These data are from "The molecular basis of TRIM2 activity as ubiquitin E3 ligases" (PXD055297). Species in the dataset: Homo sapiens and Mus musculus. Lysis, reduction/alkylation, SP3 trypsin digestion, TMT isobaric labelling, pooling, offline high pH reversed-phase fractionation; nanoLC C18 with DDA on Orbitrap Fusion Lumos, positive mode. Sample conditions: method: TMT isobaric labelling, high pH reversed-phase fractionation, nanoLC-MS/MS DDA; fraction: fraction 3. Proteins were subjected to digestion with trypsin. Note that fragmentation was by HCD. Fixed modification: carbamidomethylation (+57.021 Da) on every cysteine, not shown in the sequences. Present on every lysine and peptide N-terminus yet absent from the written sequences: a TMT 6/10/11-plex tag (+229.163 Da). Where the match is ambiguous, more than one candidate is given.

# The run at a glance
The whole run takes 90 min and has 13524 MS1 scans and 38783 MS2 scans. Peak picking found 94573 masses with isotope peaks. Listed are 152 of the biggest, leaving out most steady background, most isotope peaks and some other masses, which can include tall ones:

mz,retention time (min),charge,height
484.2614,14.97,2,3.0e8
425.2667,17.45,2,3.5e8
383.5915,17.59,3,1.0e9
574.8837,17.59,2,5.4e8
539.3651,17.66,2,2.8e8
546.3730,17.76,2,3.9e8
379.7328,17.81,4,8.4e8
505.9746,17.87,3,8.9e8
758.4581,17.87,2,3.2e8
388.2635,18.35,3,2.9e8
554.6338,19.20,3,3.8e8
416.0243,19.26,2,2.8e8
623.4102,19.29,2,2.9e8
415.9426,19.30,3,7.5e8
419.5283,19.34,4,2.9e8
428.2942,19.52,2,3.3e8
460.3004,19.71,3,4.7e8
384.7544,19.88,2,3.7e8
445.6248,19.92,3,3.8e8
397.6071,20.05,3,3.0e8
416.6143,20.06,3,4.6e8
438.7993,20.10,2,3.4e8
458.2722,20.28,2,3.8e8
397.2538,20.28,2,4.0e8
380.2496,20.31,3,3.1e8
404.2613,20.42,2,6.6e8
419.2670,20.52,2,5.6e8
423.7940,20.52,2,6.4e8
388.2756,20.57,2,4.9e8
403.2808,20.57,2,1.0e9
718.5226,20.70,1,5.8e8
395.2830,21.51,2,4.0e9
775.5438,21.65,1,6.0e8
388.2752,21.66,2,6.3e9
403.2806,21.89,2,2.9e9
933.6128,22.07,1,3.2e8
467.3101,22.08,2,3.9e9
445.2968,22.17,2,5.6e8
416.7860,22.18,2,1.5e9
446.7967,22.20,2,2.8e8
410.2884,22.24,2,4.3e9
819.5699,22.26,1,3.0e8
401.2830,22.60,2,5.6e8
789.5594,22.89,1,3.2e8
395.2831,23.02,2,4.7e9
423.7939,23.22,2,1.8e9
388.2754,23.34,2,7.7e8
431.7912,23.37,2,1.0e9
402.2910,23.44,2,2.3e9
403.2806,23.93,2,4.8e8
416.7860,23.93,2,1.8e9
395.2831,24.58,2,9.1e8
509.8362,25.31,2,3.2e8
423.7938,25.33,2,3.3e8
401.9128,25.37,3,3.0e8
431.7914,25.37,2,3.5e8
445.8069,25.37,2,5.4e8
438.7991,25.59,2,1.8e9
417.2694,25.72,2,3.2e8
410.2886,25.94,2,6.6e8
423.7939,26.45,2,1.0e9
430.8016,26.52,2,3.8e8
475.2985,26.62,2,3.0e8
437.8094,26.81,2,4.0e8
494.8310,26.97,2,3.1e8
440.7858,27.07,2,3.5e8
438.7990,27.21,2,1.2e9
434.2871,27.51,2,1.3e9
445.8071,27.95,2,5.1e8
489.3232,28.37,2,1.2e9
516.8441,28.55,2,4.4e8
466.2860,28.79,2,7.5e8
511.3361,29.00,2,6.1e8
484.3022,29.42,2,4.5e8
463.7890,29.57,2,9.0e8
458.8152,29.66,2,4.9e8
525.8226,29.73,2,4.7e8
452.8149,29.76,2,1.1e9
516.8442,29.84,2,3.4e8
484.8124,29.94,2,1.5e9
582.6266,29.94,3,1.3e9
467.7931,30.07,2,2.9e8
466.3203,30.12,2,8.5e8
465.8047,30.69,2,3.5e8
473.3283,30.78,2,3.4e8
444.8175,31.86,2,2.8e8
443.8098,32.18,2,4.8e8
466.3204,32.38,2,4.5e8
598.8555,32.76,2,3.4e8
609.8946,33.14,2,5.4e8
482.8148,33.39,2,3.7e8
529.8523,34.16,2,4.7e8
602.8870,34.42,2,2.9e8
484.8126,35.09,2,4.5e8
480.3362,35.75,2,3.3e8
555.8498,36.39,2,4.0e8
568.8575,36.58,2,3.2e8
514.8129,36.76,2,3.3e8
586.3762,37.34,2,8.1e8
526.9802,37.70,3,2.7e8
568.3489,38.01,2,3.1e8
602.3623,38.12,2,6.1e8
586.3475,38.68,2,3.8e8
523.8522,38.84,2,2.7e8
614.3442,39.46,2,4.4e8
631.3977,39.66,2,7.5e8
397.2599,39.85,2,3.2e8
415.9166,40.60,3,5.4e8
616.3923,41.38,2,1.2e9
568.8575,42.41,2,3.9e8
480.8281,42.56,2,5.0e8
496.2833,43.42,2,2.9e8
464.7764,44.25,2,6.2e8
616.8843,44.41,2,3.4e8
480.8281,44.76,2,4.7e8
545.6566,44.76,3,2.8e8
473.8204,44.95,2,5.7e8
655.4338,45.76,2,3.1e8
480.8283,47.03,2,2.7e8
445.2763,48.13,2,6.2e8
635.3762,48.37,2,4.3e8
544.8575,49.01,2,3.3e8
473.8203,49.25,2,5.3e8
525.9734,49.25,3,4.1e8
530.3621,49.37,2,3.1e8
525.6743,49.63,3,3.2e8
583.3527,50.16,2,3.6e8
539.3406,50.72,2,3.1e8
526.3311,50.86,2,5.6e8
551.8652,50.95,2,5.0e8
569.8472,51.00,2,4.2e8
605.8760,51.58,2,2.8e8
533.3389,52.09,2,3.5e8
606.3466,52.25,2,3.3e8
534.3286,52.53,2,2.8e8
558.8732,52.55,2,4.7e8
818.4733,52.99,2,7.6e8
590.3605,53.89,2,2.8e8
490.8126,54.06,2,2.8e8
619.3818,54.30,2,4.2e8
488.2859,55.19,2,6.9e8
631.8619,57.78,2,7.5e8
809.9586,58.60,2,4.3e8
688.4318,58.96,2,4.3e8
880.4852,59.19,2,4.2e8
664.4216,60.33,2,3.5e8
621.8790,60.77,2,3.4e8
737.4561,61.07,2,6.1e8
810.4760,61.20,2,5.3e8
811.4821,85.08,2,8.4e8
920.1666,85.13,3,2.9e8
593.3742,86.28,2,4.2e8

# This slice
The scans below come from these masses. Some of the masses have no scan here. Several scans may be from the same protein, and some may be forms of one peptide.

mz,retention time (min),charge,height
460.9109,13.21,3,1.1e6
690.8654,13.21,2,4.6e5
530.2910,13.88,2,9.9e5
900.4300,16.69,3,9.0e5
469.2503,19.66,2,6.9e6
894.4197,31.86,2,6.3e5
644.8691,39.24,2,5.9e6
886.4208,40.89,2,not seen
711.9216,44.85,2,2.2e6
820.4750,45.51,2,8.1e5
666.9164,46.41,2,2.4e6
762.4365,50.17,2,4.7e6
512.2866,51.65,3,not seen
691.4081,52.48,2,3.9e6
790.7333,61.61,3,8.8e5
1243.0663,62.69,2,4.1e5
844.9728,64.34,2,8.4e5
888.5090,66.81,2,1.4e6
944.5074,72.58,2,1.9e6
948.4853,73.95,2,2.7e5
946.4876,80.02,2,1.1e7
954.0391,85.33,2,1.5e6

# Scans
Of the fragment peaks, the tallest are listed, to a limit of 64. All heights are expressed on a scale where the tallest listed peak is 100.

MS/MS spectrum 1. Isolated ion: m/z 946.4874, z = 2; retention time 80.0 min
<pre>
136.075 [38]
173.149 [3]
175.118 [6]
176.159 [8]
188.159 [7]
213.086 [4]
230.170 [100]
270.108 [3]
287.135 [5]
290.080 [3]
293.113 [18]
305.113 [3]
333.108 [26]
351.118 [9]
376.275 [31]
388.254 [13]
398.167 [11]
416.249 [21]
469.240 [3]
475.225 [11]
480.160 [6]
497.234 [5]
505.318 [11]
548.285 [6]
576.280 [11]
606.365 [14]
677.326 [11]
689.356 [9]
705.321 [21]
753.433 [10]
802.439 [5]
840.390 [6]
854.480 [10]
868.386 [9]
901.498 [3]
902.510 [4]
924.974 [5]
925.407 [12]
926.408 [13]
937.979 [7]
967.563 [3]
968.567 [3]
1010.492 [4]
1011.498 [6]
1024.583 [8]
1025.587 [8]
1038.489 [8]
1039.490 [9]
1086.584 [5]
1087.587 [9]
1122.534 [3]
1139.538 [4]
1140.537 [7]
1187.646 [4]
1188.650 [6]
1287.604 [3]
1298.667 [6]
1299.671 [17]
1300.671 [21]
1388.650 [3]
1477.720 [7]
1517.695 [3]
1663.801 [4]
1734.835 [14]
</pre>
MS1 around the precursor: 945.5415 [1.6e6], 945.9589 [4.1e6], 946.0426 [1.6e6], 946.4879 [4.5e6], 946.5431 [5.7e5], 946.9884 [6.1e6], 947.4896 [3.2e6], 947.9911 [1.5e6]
Explained peaks: y1 +K at 376.28, y2 +E at 505.32, y3 +T at 606.37, y4 +F at 753.43, y5 +T at 854.48, y6 +L at 967.56, y7 +G at 1024.58, y8 +Y at 1187.65, b1 +W at 416.25, b2 +C at 576.28, b3 +E at 705.32, b4 +Y at 868.39, b5 +G at 925.41, b6 +L at 1038.49, b7 +T at 1139.54, y9-NH3 at 1299.67, a1 at 388.25, a2 at 548.29, a3 at 677.33, a4 at 840.39, a6 at 1010.49, p-NH3^2+ at 937.98, int. CE at 290.08, int. EY at 293.11, immonium Y at 136.08, intact tag at 230.17, b5 isotope at 926.41, y6 isotope at 968.57, a6 isotope at 1011.50, y7 isotope at 1025.59, b6 isotope at 1039.49, y8 isotope at 1188.65, y9-NH3 isotope at 1300.67
Leading candidate: WCEYGLTFTEK (0.99)

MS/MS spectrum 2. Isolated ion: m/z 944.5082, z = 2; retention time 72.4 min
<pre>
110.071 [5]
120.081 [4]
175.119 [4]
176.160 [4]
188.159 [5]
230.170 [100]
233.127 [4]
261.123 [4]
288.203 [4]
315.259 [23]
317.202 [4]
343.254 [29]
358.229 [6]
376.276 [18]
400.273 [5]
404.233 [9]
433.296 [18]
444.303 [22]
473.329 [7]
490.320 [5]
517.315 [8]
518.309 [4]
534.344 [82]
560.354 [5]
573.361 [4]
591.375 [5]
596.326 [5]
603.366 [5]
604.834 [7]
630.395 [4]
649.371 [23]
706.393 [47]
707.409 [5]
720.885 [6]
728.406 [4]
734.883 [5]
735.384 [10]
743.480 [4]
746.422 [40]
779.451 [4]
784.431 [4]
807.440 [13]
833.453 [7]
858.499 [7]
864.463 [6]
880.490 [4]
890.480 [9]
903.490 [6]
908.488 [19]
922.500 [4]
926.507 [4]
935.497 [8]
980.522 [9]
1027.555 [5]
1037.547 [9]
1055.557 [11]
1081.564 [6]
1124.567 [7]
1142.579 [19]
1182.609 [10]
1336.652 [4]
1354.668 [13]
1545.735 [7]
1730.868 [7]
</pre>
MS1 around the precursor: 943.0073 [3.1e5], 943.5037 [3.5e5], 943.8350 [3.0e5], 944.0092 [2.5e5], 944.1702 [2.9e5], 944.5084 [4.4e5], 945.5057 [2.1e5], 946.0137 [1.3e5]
Explained peaks: y1 +K at 376.28, y2 +G at 433.30, y3 +T at 534.34, y4 +N(deam) at 649.37, y5 +P at 746.42, y6 +S at 833.45, y7 +F at 980.52, y8 +T at 1081.56, y9 +T at 1182.61, y12 +TFD at 1545.74, b1 +L at 343.25, b2 +T at 444.30, b3 +F at 591.38, b4 +D at 706.39, b5 +T at 807.44, b6 +T at 908.49, b7 +F at 1055.56, b8 +S at 1142.58, b10 +PN(deam) at 1354.67, y3-NH3 at 517.32, y5-H2O at 728.41, b3-H2O at 573.36, b6-H2O at 890.48, b7-H2O at 1037.55, b8-H2O at 1124.57, b10-H2O at 1336.65, a1 at 315.26, a5 at 779.45, a6 at 880.49, p-H2O^2+ at 935.50, immonium F at 120.08, intact tag at 230.17
Leading candidate: LTFDTTFSPN(deam)TGK (0.99)

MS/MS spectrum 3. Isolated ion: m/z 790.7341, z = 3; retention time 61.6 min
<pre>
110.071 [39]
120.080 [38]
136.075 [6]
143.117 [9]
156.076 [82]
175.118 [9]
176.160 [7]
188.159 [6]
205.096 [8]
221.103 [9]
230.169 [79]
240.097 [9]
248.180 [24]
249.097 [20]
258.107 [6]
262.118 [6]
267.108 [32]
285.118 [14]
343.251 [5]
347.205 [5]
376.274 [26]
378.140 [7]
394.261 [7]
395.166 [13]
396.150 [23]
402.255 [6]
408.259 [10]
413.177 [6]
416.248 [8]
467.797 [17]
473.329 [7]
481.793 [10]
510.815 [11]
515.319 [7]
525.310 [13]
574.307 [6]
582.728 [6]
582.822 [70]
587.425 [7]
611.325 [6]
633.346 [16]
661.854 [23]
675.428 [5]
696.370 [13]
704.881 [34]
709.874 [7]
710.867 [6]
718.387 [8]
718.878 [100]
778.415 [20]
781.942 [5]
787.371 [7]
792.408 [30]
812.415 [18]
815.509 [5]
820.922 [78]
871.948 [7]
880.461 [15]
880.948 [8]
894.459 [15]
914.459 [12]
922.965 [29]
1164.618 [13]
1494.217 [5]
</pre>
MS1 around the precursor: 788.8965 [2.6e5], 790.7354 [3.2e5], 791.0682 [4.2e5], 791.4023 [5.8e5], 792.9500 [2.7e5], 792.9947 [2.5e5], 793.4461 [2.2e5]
Explained peaks: y1 +H at 156.08, y2 +E at 285.12, y3 +Q at 413.18, y7 at 787.37, b1 +K at 587.43, b3 +NN at 815.51, b3^2+ at 408.26, b4^2+ +F at 481.79, b5^2+ +S at 525.31, b6^2+ +D at 582.82, b7^2+ +T at 633.35, b8^2+ +G at 661.85, b9^2+ +N at 718.88, b10^2+ +F at 792.41, b11^2+ +G at 820.92, b12^2+ +F at 894.46, b13^2+ +G at 922.97, y2-H2O at 267.11, y3-H2O at 395.17, y3-NH3 at 396.15, b6-NH3^2+ at 574.31, b9-H2O^2+ at 709.87, b11-NH3^2+ at 812.42, b13-NH3^2+ at 914.46, int. FG at 205.10, int. QE-H2O at 240.10, int. QE at 258.11, int. NF at 262.12, immonium H at 110.07, immonium F at 120.08, intact tag at 230.17
Leading candidate: KNNFSDTGNFGFGIQEH (0.99)

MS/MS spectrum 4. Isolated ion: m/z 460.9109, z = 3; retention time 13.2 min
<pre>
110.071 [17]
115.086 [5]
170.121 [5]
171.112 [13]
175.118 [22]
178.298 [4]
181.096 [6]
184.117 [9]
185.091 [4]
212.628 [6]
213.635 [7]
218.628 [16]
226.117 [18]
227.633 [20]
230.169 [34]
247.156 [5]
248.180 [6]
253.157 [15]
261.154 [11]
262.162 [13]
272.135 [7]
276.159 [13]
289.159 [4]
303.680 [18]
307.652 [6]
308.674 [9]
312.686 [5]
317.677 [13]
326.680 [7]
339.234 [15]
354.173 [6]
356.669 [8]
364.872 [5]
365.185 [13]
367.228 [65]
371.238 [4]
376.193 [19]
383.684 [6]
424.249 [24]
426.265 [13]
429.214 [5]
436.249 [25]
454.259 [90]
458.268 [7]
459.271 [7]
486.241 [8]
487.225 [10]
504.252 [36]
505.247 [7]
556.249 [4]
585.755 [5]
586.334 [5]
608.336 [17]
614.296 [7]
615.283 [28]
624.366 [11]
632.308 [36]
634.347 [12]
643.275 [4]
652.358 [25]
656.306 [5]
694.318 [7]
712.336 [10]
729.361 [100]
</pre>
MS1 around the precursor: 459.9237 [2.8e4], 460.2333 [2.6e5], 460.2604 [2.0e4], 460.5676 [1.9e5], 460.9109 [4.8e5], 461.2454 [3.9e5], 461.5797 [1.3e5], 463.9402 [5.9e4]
Explained peaks: y1 +R at 175.12, y2 +N at 289.16, y3 +S at 376.19, y4 +Q at 504.25, y5 +Q at 632.31, y6 +P at 729.36, y6^2+ at 365.19, b1 +H at 367.23, b1^2+ at 184.12, b2 +S at 454.26, b2^2+ at 227.63, b3^2+ +P at 276.16, b4 +T at 652.36, b4^2+ at 326.68, y2-NH3 at 272.14, y4-H2O at 486.24, y4-NH3 at 487.23, y5-H2O at 614.30, y5-NH3 at 615.28, y5-H2O^2+ at 307.65, y6-NH3 at 712.34, y6-NH3^2+ at 356.67, b2-H2O at 436.25, b2-H2O^2+ at 218.63, b4-H2O at 634.35, b4-H2O^2+ at 317.68, a1 at 339.23, a2 at 426.27, a4 at 624.37, int. SP at 185.09, int. PQ at 226.12, int. PQQ at 354.17, immonium H at 110.07, intact tag at 230.17
Leading candidate: HSPTPQQSNR (0.99)

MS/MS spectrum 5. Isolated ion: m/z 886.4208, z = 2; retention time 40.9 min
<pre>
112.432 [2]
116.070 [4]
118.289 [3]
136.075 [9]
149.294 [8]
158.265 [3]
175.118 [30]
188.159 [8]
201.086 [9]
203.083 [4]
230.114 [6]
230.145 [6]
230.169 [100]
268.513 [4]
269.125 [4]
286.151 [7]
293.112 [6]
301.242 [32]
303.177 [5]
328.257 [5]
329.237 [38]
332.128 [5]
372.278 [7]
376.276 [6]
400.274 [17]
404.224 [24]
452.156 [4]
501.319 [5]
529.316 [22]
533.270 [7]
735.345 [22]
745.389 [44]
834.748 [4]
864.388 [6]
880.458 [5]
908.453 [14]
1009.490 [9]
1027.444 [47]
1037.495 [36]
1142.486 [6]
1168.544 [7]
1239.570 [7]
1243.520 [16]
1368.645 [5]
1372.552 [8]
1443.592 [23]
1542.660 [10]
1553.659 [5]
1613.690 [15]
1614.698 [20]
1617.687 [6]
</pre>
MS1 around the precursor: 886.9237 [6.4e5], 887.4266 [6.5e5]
Explained peaks: y1 +R at 175.12, y2 +Q at 303.18, y3 +T at 404.22, y4 +E at 533.27, y6 +MA at 735.35, y7 +E at 864.39, y8 +Y at 1027.44, y9 +D at 1142.49, y10 +T at 1243.52, y11 +E at 1372.55, y12 +A at 1443.59, b1 +V at 329.24, b2 +A at 400.27, b3 +E at 529.32, b5 +TD at 745.39, b6 +Y at 908.45, b7 +E at 1037.50, b8 +M at 1168.54, b9 +A at 1239.57, y2-NH3 at 286.15, a1 at 301.24, a2 at 372.28, a3 at 501.32, a6 at 880.46, int. AE at 201.09, int. MA at 203.08, int. TQ at 230.11, int. YE at 293.11, int. EMA at 332.13, immonium Y at 136.08, intact tag at 230.17
Leading candidate: VAETDYEMAETQR (0.99)

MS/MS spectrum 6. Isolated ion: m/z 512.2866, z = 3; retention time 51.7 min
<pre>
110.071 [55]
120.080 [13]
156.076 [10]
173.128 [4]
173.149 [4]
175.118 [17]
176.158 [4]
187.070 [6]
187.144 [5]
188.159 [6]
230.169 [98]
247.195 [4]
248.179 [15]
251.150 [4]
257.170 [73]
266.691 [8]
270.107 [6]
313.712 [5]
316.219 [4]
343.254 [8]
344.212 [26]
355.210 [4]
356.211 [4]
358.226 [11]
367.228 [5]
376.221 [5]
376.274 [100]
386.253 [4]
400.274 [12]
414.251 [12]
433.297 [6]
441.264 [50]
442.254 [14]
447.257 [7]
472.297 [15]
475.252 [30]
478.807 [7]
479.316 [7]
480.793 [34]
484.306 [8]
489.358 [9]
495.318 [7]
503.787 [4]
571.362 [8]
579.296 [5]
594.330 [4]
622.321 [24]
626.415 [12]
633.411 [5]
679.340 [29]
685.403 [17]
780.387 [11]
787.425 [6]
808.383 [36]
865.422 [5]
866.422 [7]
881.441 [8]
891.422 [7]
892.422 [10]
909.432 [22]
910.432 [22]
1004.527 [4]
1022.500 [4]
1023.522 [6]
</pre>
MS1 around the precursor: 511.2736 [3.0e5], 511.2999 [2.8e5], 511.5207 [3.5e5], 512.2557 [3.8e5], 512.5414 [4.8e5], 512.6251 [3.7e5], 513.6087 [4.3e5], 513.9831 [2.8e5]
Explained peaks: y1 +K at 376.27, y2^2+ +H at 257.17, y3 +L at 626.42, y3^2+ at 313.71, b1 +N at 344.21, b2 +M at 475.25, b3 +F at 622.32, b4 +G at 679.34, b5 +E at 808.38, b6 +T at 909.43, b6-H2O at 891.42, a1 at 316.22, a2 at 447.26, a3 at 594.33, a5 at 780.39, a6 at 881.44, int. GE at 187.07, int. LH at 251.15, immonium H at 110.07, immonium F at 120.08, intact tag at 230.17, b6 isotope at 910.43
Leading candidate: NMFGETLHK (0.99)

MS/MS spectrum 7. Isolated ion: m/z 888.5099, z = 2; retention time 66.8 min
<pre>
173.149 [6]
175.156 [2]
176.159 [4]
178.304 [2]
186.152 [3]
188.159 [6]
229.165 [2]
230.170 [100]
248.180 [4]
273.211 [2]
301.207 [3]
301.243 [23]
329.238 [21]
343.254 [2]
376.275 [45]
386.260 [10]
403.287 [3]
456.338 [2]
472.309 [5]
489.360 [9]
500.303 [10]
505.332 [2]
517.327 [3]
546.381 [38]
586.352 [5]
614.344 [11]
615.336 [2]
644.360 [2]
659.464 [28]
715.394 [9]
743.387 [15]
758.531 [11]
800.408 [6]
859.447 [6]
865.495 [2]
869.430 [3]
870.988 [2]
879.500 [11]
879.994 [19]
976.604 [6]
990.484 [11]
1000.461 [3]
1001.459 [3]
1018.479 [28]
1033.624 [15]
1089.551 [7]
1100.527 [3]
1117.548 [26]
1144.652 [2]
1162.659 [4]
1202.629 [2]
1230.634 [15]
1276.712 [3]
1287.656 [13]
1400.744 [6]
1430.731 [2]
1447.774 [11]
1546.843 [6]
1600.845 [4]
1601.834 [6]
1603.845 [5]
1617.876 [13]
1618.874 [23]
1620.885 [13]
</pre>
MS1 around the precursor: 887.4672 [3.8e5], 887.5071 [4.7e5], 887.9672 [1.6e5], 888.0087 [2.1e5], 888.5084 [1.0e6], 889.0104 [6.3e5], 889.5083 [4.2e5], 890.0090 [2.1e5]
Explained peaks: y1 +K at 376.28, y2 +L at 489.36, y3 +G at 546.38, y4 +L at 659.46, y5 +V at 758.53, y7 +SM at 976.60, y8 +G at 1033.62, y9 +E at 1162.66, y10 +N at 1276.71, y12 +GN at 1447.77, b1 +V at 329.24, b2 +G at 386.26, b3 +N at 500.30, b4 +N at 614.34, b5 +E at 743.39, b6 +G at 800.41, b8 +SM at 1018.48, b9 +V at 1117.55, b10 +L at 1230.63, b11 +G at 1287.66, b12 +L at 1400.74, y9-H2O at 1144.65, b7-H2O at 869.43, b8-NH3 at 1001.46, b9-NH3 at 1100.53, a1 at 301.24, a3 at 472.31, a4 at 586.35, a5 at 715.39, a8 at 990.48, a9 at 1089.55, p-H2O^2+ at 879.50, p-NH3^2+ at 879.99, intact tag at 230.17
Leading candidate: VGNNEGSMVLGLK (0.99)

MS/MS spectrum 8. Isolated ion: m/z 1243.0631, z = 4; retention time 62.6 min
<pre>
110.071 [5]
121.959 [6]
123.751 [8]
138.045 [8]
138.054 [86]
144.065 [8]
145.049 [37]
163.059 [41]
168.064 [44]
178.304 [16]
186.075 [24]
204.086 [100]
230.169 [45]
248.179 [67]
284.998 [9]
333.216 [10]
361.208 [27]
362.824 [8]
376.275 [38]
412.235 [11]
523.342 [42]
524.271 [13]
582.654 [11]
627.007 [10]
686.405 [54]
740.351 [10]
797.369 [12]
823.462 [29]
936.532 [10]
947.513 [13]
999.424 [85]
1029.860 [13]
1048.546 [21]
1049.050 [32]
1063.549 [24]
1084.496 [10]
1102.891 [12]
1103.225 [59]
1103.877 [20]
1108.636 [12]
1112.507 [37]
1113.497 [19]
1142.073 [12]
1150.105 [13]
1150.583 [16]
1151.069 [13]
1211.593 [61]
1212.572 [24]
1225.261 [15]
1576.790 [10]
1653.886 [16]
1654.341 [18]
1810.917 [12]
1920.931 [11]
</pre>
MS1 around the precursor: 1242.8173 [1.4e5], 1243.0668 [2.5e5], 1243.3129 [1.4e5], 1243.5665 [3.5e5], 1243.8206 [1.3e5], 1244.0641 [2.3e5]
Explained peaks: nothing assigned
Leading candidate: no reliable match

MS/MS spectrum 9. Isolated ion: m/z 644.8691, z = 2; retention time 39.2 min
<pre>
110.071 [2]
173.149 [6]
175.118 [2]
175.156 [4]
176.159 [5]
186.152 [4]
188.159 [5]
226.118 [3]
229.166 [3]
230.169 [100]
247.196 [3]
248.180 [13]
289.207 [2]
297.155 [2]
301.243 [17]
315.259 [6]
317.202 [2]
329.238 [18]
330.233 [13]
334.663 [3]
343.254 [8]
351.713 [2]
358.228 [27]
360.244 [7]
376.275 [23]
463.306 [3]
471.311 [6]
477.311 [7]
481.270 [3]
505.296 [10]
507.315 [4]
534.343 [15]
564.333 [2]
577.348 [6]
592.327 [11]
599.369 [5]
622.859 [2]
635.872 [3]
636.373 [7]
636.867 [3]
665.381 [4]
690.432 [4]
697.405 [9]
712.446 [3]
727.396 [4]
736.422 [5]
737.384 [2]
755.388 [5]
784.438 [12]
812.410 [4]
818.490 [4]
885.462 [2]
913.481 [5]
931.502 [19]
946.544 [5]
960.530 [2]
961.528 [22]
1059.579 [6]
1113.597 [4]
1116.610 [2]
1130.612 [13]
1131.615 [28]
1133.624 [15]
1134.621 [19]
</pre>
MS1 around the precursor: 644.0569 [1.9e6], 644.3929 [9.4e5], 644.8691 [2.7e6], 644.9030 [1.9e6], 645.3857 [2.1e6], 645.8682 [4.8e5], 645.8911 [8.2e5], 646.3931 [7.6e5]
Explained peaks: y1 +K at 376.28, y3 +GT at 534.34, y4 +Y at 697.41, y5 +S at 784.44, y6 +F at 931.50, b1 +Q at 358.23, b2 +F at 505.30, b3 +S at 592.33, b4 +Y at 755.39, b5 +G at 812.41, b4-H2O at 737.38, a1 at 330.23, a3 at 564.33, a4 at 727.40, intact tag at 230.17
Leading candidate: QFSYGTK (0.99)

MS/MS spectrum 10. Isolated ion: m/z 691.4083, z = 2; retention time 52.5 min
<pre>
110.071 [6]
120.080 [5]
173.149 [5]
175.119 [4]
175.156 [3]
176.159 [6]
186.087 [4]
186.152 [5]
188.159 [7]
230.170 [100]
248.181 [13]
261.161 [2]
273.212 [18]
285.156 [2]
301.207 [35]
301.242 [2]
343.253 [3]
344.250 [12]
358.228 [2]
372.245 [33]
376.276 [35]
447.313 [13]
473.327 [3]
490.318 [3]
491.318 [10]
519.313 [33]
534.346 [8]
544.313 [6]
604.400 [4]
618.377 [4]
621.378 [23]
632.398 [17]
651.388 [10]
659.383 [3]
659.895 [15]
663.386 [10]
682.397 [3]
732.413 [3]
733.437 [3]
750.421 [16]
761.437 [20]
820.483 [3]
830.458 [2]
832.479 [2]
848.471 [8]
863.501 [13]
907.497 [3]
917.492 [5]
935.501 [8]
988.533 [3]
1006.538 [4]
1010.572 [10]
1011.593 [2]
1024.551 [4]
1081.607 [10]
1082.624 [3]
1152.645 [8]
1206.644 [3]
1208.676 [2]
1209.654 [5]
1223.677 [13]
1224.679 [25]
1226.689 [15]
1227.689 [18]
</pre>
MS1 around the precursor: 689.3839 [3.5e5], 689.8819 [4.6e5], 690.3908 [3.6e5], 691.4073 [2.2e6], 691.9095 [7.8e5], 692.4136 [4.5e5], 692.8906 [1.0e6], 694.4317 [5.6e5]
Explained peaks: y1 +K at 376.28, y2 +A at 447.31, y3 +S at 534.35, y4 +S at 621.38, y5 +E at 750.42, y6 +L at 863.50, y7 +F at 1010.57, y8 +A at 1081.61, b1 +A at 301.21, b2 +A at 372.25, b3 +F at 519.31, b4 +L at 632.40, b5 +E at 761.44, b6 +S at 848.47, b7 +S at 935.50, b8 +A at 1006.54, y5-H2O at 732.41, b6-H2O at 830.46, b7-H2O at 917.49, b8-H2O at 988.53, a1 at 273.21, a2 at 344.25, a3 at 491.32, a4 at 604.40, p-H2O^2+ at 682.40, int. FL at 261.16, immonium F at 120.08, intact tag at 230.17
Leading candidate: AAFLESSAK (0.99)

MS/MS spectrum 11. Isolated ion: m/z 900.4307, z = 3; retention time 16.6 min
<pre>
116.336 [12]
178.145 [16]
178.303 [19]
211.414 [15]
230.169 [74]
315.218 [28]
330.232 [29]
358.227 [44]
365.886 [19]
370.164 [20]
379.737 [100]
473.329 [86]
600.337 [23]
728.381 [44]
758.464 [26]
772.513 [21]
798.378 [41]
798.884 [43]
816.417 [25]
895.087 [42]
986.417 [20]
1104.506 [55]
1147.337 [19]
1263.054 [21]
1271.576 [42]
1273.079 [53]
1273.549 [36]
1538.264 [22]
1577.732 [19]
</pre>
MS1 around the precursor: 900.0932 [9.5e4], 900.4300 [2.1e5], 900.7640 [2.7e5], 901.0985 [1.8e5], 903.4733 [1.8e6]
Explained peaks: y2 +PK at 473.33, y3^2+ +R at 315.22, y4 +E at 758.46, y4^2+ at 379.74, y13^2+ at 798.38, b1 +Q at 358.23, b3 +NQ at 600.34, b4 +Q at 728.38, b8 at 1104.51, y13-H2O at 1577.73, a1 at 330.23, intact tag at 230.17, y13^2+ isotope at 798.88
Leading candidate: QNQQSSSDSGSSSTSEDERPK (0.90)

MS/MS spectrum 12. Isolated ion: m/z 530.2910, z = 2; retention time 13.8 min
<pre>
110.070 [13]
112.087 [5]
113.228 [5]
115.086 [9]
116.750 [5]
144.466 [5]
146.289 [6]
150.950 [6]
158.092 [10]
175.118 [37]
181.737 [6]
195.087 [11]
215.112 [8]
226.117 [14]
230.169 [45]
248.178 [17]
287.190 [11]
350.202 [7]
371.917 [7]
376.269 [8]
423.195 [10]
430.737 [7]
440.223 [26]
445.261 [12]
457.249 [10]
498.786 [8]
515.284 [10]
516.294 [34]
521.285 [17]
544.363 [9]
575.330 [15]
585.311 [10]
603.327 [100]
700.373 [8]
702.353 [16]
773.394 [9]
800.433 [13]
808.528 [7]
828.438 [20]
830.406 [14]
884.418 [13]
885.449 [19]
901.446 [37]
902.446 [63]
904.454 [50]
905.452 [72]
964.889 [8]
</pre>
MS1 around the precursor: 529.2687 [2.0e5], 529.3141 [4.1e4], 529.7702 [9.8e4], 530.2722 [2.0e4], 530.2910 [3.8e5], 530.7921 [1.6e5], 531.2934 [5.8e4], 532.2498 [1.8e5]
Explained peaks: y1 +R at 175.12, y4 +PQG at 457.25, y7 +SAS at 702.35, y8 +A at 773.39, b1 +G at 287.19, b3 +AS at 445.26, b4 +A at 516.29, b5 +S at 603.33, b6 +P at 700.37, b7 +Q at 828.44, b8 +G at 885.45, y1-NH3 at 158.09, y2-NH3 at 215.11, y4-NH3 at 440.22, b5-H2O at 585.31, a5 at 575.33, p-H2O^2+ at 521.29, int. PQ at 226.12, immonium R-NH3 at 112.09, intact tag at 230.17
Leading candidate: GASASPQGR (0.99)

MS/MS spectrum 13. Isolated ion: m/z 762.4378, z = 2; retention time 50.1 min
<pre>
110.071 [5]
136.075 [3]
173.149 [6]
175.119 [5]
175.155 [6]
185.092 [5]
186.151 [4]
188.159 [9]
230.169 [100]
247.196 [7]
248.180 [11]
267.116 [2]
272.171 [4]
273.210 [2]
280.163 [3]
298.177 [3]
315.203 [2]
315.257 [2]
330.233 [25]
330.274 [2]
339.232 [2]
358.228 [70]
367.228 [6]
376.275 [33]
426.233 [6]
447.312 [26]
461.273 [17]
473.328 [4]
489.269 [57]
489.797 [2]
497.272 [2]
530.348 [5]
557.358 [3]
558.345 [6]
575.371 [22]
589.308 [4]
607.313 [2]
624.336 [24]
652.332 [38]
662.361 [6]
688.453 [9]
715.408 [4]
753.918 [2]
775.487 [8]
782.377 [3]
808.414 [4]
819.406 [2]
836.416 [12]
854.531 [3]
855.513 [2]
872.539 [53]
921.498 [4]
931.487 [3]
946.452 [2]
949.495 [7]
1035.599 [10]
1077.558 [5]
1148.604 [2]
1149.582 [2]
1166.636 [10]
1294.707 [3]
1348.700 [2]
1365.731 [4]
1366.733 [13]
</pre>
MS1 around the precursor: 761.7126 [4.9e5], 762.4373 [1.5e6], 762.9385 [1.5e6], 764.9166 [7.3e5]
Explained peaks: y1 +K at 376.28, y2 +A at 447.31, y3 +Q at 575.37, y4 +I at 688.45, y5 +S at 775.49, y6 +P at 872.54, y7 +Y at 1035.60, y8 +M at 1166.64, b1 +Q at 358.23, b2 +M at 489.27, b3 +Y at 652.33, b5 +PS at 836.42, b6 +I at 949.50, b7 +Q at 1077.56, b8 +A at 1148.60, y3-H2O at 557.36, y3-NH3 at 558.35, y6-H2O at 854.53, y6-NH3 at 855.51, b6-H2O at 931.49, a1 at 330.23, a2 at 461.27, a3 at 624.34, p-NH3^2+ at 753.92, int. PS at 185.09, int. PSI-H2O at 280.16, int. PSI at 298.18, int. PSIQ at 426.23, int. PSIQA at 497.27, immonium Y at 136.08, intact tag at 230.17
Leading candidate: QMYPSIQAK (0.99)

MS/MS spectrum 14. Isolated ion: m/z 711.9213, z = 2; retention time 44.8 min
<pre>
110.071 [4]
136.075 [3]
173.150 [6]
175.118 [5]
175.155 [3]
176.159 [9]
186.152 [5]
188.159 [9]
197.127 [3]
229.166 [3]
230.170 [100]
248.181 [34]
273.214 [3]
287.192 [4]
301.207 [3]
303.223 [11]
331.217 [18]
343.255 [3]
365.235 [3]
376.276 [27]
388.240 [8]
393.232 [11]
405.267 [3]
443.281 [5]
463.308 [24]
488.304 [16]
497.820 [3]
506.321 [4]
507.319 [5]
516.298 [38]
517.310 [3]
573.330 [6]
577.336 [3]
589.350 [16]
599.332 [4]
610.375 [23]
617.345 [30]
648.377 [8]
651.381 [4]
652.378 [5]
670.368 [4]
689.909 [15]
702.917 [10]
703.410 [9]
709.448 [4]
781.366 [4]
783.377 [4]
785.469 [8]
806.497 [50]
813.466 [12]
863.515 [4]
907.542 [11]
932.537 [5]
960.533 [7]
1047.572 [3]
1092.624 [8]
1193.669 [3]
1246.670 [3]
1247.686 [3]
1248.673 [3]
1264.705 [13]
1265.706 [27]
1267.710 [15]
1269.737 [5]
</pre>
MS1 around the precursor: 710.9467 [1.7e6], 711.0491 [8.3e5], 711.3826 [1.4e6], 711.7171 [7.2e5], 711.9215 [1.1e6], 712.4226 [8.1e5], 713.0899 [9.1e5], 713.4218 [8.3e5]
Explained peaks: y1 +K at 376.28, y2 +S at 463.31, y3 +F at 610.38, y4 +V at 709.45, y5 +P at 806.50, y6 +T at 907.54, y8 +GQ at 1092.62, b1 +T at 331.22, b2 +G at 388.24, b3 +Q at 516.30, b4 +T at 617.35, b6 +PV at 813.47, b7 +F at 960.53, b8 +S at 1047.57, b4-H2O at 599.33, a1 at 303.22, a3 at 488.30, a4 at 589.35, a6 at 785.47, a7 at 932.54, p-H2O^2+ at 702.92, p-NH3^2+ at 703.41, int. PV at 197.13, intact tag at 230.17
Leading candidate: TGQTPVFSK (0.99)

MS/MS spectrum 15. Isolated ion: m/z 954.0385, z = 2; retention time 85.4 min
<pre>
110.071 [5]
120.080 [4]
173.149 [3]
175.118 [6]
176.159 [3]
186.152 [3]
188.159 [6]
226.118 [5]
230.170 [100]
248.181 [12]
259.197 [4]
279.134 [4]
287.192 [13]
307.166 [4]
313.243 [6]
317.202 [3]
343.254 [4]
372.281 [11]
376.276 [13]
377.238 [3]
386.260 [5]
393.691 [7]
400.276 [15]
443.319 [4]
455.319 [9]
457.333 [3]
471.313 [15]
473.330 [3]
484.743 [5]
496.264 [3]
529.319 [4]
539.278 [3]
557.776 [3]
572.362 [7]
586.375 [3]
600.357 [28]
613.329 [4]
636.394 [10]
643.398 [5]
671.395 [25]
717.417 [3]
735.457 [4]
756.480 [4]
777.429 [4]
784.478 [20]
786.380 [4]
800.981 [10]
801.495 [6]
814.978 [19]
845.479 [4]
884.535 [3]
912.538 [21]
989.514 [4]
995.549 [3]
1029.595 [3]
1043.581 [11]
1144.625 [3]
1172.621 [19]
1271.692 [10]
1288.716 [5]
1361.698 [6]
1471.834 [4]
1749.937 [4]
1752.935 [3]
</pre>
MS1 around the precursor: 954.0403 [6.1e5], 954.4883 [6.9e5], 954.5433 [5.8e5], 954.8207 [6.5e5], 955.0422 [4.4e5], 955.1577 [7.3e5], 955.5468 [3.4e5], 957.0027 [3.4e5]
Explained peaks: y2 +PY at 279.13, y3 +K at 636.39, y4 +V at 735.46, y6 +ME at 995.55, b1 +G at 287.19, b2 +L at 400.28, b3 +A at 471.31, b4 +E at 600.36, b5 +A at 671.40, b6 +L at 784.48, b7 +Q at 912.54, b8 +M at 1043.58, b9 +E at 1172.62, b10 +V at 1271.69, b11^2+ +K at 814.98, a1 at 259.20, a2 at 372.28, a3 at 443.32, a4 at 572.36, a5 at 643.40, a6 at 756.48, a9 at 1144.63, int. KP at 455.32, int. VK at 457.33, int. EVK at 586.38, int. MEVK at 717.42, intact tag at 230.17
Leading candidate: GLAEALQMEVKPY (0.99)

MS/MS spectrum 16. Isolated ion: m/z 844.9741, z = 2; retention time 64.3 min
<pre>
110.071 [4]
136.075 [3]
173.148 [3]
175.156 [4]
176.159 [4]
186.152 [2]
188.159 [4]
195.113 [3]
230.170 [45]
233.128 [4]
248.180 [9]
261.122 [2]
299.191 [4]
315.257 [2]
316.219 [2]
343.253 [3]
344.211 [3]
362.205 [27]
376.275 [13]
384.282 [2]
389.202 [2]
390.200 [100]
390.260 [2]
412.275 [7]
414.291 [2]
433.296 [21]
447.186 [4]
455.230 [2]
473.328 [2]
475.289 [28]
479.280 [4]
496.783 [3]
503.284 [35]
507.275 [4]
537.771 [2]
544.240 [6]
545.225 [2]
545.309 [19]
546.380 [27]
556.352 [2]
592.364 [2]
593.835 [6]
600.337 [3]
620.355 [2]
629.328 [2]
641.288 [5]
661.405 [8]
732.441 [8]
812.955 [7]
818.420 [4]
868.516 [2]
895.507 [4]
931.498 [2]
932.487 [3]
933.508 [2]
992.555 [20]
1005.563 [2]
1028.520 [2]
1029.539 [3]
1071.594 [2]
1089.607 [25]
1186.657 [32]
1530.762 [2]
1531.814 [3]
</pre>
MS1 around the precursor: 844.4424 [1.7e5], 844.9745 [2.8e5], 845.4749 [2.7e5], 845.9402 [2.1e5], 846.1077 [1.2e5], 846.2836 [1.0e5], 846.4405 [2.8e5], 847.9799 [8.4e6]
Explained peaks: y1 +K at 376.28, y2 +G at 433.30, y3 +L at 546.38, y4 +D at 661.41, y5 +A at 732.44, y6 +Y at 895.51, y7 +P at 992.56, y7^2+ at 496.78, y8 +P at 1089.61, y8^2+ at 545.31, y9 +P at 1186.66, y9^2+ at 593.84, b1 +C at 390.20, b2 +I at 503.28, b3 +P at 600.34, y8-H2O at 1071.59, a1 at 362.21, a2 at 475.29, int. PP at 195.11, int. PY-CO at 233.13, int. PY at 261.12, int. PYAD at 447.19, int. PPPY at 455.23, int. PPYAD at 544.24, int. PPPYAD at 641.29, immonium Y at 136.08, intact tag at 230.17
Leading candidate: CIPPPYADLGK (0.99)

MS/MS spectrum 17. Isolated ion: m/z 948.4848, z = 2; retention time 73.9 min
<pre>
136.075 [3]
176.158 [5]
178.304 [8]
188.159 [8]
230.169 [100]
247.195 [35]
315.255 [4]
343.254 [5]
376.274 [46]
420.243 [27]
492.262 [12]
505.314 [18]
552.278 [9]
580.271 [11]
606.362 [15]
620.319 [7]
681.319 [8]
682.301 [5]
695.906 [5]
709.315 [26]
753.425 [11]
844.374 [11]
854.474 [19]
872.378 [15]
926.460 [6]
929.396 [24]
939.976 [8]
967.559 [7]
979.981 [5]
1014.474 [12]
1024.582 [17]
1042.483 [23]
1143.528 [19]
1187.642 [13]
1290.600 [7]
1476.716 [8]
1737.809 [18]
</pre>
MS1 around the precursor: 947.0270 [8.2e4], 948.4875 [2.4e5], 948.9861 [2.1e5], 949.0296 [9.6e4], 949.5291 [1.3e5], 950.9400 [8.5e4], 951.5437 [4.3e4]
Relative to scan 1, this peptide measures about 3.99 Da heavier. The peaks in common include scan 1's y1, y2, y3, y4, y5, y6, y7 and y8. Moved by the same mass: that scan's b1 to 420.24, b2 to 580.27, b3 to 709.32, b4 to 872.38, b5 to 929.40.
Explained peaks: y1 +K at 376.27, y2 +E at 505.31, y3 +T at 606.36, y4 +F at 753.43, y5 +T at 854.47, y6 +L at 967.56, y7 +G at 1024.58, y8 +Y at 1187.64, y10 +CE at 1476.72, b1 +W(kyn) at 420.24, b2 +C at 580.27, b3 +E at 709.32, b4 +Y at 872.38, b5 +G at 929.40, b6 +L at 1042.48, b7 +T at 1143.53, b8 +F at 1290.60, a2 at 552.28, a3 at 681.32, immonium Y at 136.08, intact tag at 230.17
Leading candidate: W(kyn)CEYGLTFTEK (0.90)

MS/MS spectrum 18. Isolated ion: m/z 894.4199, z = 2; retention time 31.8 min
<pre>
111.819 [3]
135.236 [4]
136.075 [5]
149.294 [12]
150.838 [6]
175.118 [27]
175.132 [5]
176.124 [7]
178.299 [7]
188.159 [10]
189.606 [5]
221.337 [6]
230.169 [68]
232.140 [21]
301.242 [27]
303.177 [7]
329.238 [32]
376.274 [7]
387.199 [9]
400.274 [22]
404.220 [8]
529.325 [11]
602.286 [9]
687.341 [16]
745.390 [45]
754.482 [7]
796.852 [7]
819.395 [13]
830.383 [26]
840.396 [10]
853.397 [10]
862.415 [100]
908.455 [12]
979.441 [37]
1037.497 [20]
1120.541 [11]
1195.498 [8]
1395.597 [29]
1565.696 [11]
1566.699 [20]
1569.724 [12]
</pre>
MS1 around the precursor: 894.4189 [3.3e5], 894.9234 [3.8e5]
Against scan 5, the neutral mass is about 16.00 Da heavier. Recurring here: that scan's b1, b2, b5, b6, b7, y1, y2 and y3.
Explained peaks: y1 +R at 175.12, y2 +Q at 303.18, y3 +T at 404.22, b1 +V at 329.24, b2 +A at 400.27, b5 +ETD at 745.39, b6 +Y at 908.46, b7 +E at 1037.50, y3-NH3 at 387.20, y6-CH4SO at 687.34, y8-CH4SO at 979.44, y12-CH4SO at 1395.60, a1 at 301.24, p-CH4SO^2+ at 862.42, immonium Y at 136.08, intact tag at 230.17
Leading candidate: VAETDYEM(ox)AETQR (0.99)

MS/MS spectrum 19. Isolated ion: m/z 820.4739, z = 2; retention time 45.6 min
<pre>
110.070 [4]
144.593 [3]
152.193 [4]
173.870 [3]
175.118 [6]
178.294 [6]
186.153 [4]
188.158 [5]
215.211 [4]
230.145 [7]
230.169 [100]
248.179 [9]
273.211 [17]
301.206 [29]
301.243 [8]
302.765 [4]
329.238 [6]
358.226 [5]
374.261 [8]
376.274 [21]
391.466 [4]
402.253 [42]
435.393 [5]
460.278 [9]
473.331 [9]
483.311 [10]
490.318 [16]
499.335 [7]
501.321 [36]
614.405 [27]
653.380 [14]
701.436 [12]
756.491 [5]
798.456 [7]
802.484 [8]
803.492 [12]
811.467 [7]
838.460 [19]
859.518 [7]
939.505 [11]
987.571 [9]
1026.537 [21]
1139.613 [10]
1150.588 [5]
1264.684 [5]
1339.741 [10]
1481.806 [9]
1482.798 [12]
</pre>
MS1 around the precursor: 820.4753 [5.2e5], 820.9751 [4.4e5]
Explained peaks: y1 +K at 376.27, y2 +N at 490.32, y3 +Y at 653.38, y5 +GQ at 838.46, y6 +T at 939.51, y7 +S at 1026.54, y8 +L at 1139.61, y10 +TV at 1339.74, b1 +A at 301.21, b2 +T at 402.25, b3 +V at 501.32, b4 +L at 614.41, b5 +S at 701.44, b6 +T at 802.48, b8 +GQ at 987.57, b3-H2O at 483.31, a1 at 273.21, a2 at 374.26, a3 at 473.33, p-H2O^2+ at 811.47, intact tag at 230.17
Leading candidate: ATVLSTGQYNK (0.99)

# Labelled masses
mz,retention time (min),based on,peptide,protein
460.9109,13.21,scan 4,HSPTPQQSNR,Srrm1
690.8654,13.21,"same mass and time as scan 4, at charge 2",HSPTPQQSNR,Srrm1
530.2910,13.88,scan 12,GASASPQGR,Srrm1
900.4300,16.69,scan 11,QNQQSSSDSGSSSTSEDERPK,Srrm1
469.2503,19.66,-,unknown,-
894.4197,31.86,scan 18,VAETDYEM(ox)AETQR,a variant or close relative of Nf1
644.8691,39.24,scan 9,QFSYGTK,Samm50
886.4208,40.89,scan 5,VAETDYEMAETQR,a variant or close relative of Nf1
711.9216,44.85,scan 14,TGQTPVFSK,Rpl11
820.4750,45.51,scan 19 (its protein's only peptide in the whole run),ATVLSTGQYNK,Znf518a (rests on one peptide)
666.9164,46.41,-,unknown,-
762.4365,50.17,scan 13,QMYPSIQAK,Nf1
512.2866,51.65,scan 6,NMFGETLHK,Nf1
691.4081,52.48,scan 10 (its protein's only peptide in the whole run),AAFLESSAK,Rheb (rests on one peptide)
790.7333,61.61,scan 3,KNNFSDTGNFGFGIQEH,Rpl11
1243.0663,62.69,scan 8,unknown,-
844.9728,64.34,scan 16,CIPPPYADLGK,Vdac2
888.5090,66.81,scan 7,VGNNEGSMVLGLK,Samm50
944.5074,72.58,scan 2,LTFDTTFSPN(deam)TGK,Vdac2
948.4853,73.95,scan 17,W(kyn)CEYGLTFTEK,Vdac2
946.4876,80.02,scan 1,WCEYGLTFTEK,Vdac2
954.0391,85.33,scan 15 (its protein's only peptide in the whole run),GLAEALQMEVKPY,Kdsr (rests on one peptide)

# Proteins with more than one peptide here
- Scans 1, 2, 16 and 17: 3 peptides of Non-selective voltage-gated ion channel VDAC2 (Vdac2, Q60930). These scans cover residues 14-24, 76-86 and 109-121 of its 295 residues.
- Scans 3 and 14: 2 peptides of Large ribosomal subunit protein uL5 (Rpl11, Q9CXW4). These scans cover residues 44-52 and 96-112 of its 178 residues.
- Scans 4, 11 and 12: 3 peptides of Serine/arginine repetitive matrix protein 1 (Srrm1, Q52KI8). These scans cover residues 411-420, 486-506 and 721-729 of its 946 residues.
- Scans 5, 6, 13 and 18: 3 peptides of Neurofibromin (Nf1, Q04690) or of its close relatives.
- Scans 7 and 9: 2 peptides of Sorting and assembly machinery component 50 homolog (Samm50, Q8BGH2). These scans cover residues 136-148 and 162-168 of its 469 residues.